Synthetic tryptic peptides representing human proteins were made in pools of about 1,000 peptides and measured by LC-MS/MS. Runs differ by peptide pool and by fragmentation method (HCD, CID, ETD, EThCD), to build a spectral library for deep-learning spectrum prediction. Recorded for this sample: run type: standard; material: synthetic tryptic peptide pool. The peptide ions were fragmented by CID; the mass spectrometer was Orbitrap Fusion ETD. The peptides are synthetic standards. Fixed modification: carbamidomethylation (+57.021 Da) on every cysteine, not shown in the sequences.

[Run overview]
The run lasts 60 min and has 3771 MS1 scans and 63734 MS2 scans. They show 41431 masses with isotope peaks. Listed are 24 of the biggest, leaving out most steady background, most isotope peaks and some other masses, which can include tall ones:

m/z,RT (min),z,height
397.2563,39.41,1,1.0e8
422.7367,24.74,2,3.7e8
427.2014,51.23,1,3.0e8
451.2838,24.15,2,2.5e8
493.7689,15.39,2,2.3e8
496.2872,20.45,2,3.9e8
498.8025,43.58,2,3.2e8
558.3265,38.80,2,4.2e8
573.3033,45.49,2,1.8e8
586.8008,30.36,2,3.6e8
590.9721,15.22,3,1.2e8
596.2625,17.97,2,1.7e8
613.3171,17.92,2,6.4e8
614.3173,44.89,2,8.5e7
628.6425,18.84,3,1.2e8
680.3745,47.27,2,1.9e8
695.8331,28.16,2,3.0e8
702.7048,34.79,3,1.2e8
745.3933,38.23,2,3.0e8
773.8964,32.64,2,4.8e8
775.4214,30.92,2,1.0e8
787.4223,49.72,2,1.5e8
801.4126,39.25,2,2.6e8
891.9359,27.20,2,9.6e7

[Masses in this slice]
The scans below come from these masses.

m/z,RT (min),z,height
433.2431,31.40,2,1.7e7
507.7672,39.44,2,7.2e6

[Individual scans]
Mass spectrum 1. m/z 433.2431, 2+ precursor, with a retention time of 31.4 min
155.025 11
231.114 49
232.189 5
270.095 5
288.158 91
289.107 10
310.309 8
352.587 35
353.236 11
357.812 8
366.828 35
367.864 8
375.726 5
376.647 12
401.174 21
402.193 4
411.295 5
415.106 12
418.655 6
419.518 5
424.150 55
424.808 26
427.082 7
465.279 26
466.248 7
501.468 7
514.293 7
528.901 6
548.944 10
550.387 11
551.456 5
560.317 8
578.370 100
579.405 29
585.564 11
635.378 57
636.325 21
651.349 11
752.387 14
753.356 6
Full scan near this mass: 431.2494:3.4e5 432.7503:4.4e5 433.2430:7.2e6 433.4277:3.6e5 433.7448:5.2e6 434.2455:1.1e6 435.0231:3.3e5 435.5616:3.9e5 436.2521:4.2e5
Ions assigned:
- y5, 514.29
- y6 +H, 651.35
- y7 +T, 752.39
- b4, 465.28
- b5 +L, 578.37
- b6 +G, 635.38
Ranking: {"LTHLLGPD": "high, 99%"}

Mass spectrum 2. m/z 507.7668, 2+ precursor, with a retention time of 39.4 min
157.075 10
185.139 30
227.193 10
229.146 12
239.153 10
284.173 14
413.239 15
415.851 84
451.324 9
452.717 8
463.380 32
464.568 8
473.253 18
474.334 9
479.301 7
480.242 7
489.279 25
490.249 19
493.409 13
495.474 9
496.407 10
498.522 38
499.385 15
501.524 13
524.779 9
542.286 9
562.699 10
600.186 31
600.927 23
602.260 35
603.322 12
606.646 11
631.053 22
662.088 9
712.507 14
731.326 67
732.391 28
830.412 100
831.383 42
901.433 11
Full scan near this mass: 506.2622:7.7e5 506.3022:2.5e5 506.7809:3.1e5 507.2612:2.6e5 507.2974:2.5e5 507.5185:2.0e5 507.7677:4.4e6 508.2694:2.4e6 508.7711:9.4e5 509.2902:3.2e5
Ions assigned:
- y4, 473.25
- y6 +EE, 731.33
- y7 +V, 830.41
- y8 +A, 901.43
- b4, 413.24
- b5 +E, 542.29
Ranking: {"LAVEEFVHA": "high, 99%"}

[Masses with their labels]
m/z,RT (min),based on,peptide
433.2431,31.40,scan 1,LTHLLGPD
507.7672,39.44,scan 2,LAVEEFVHA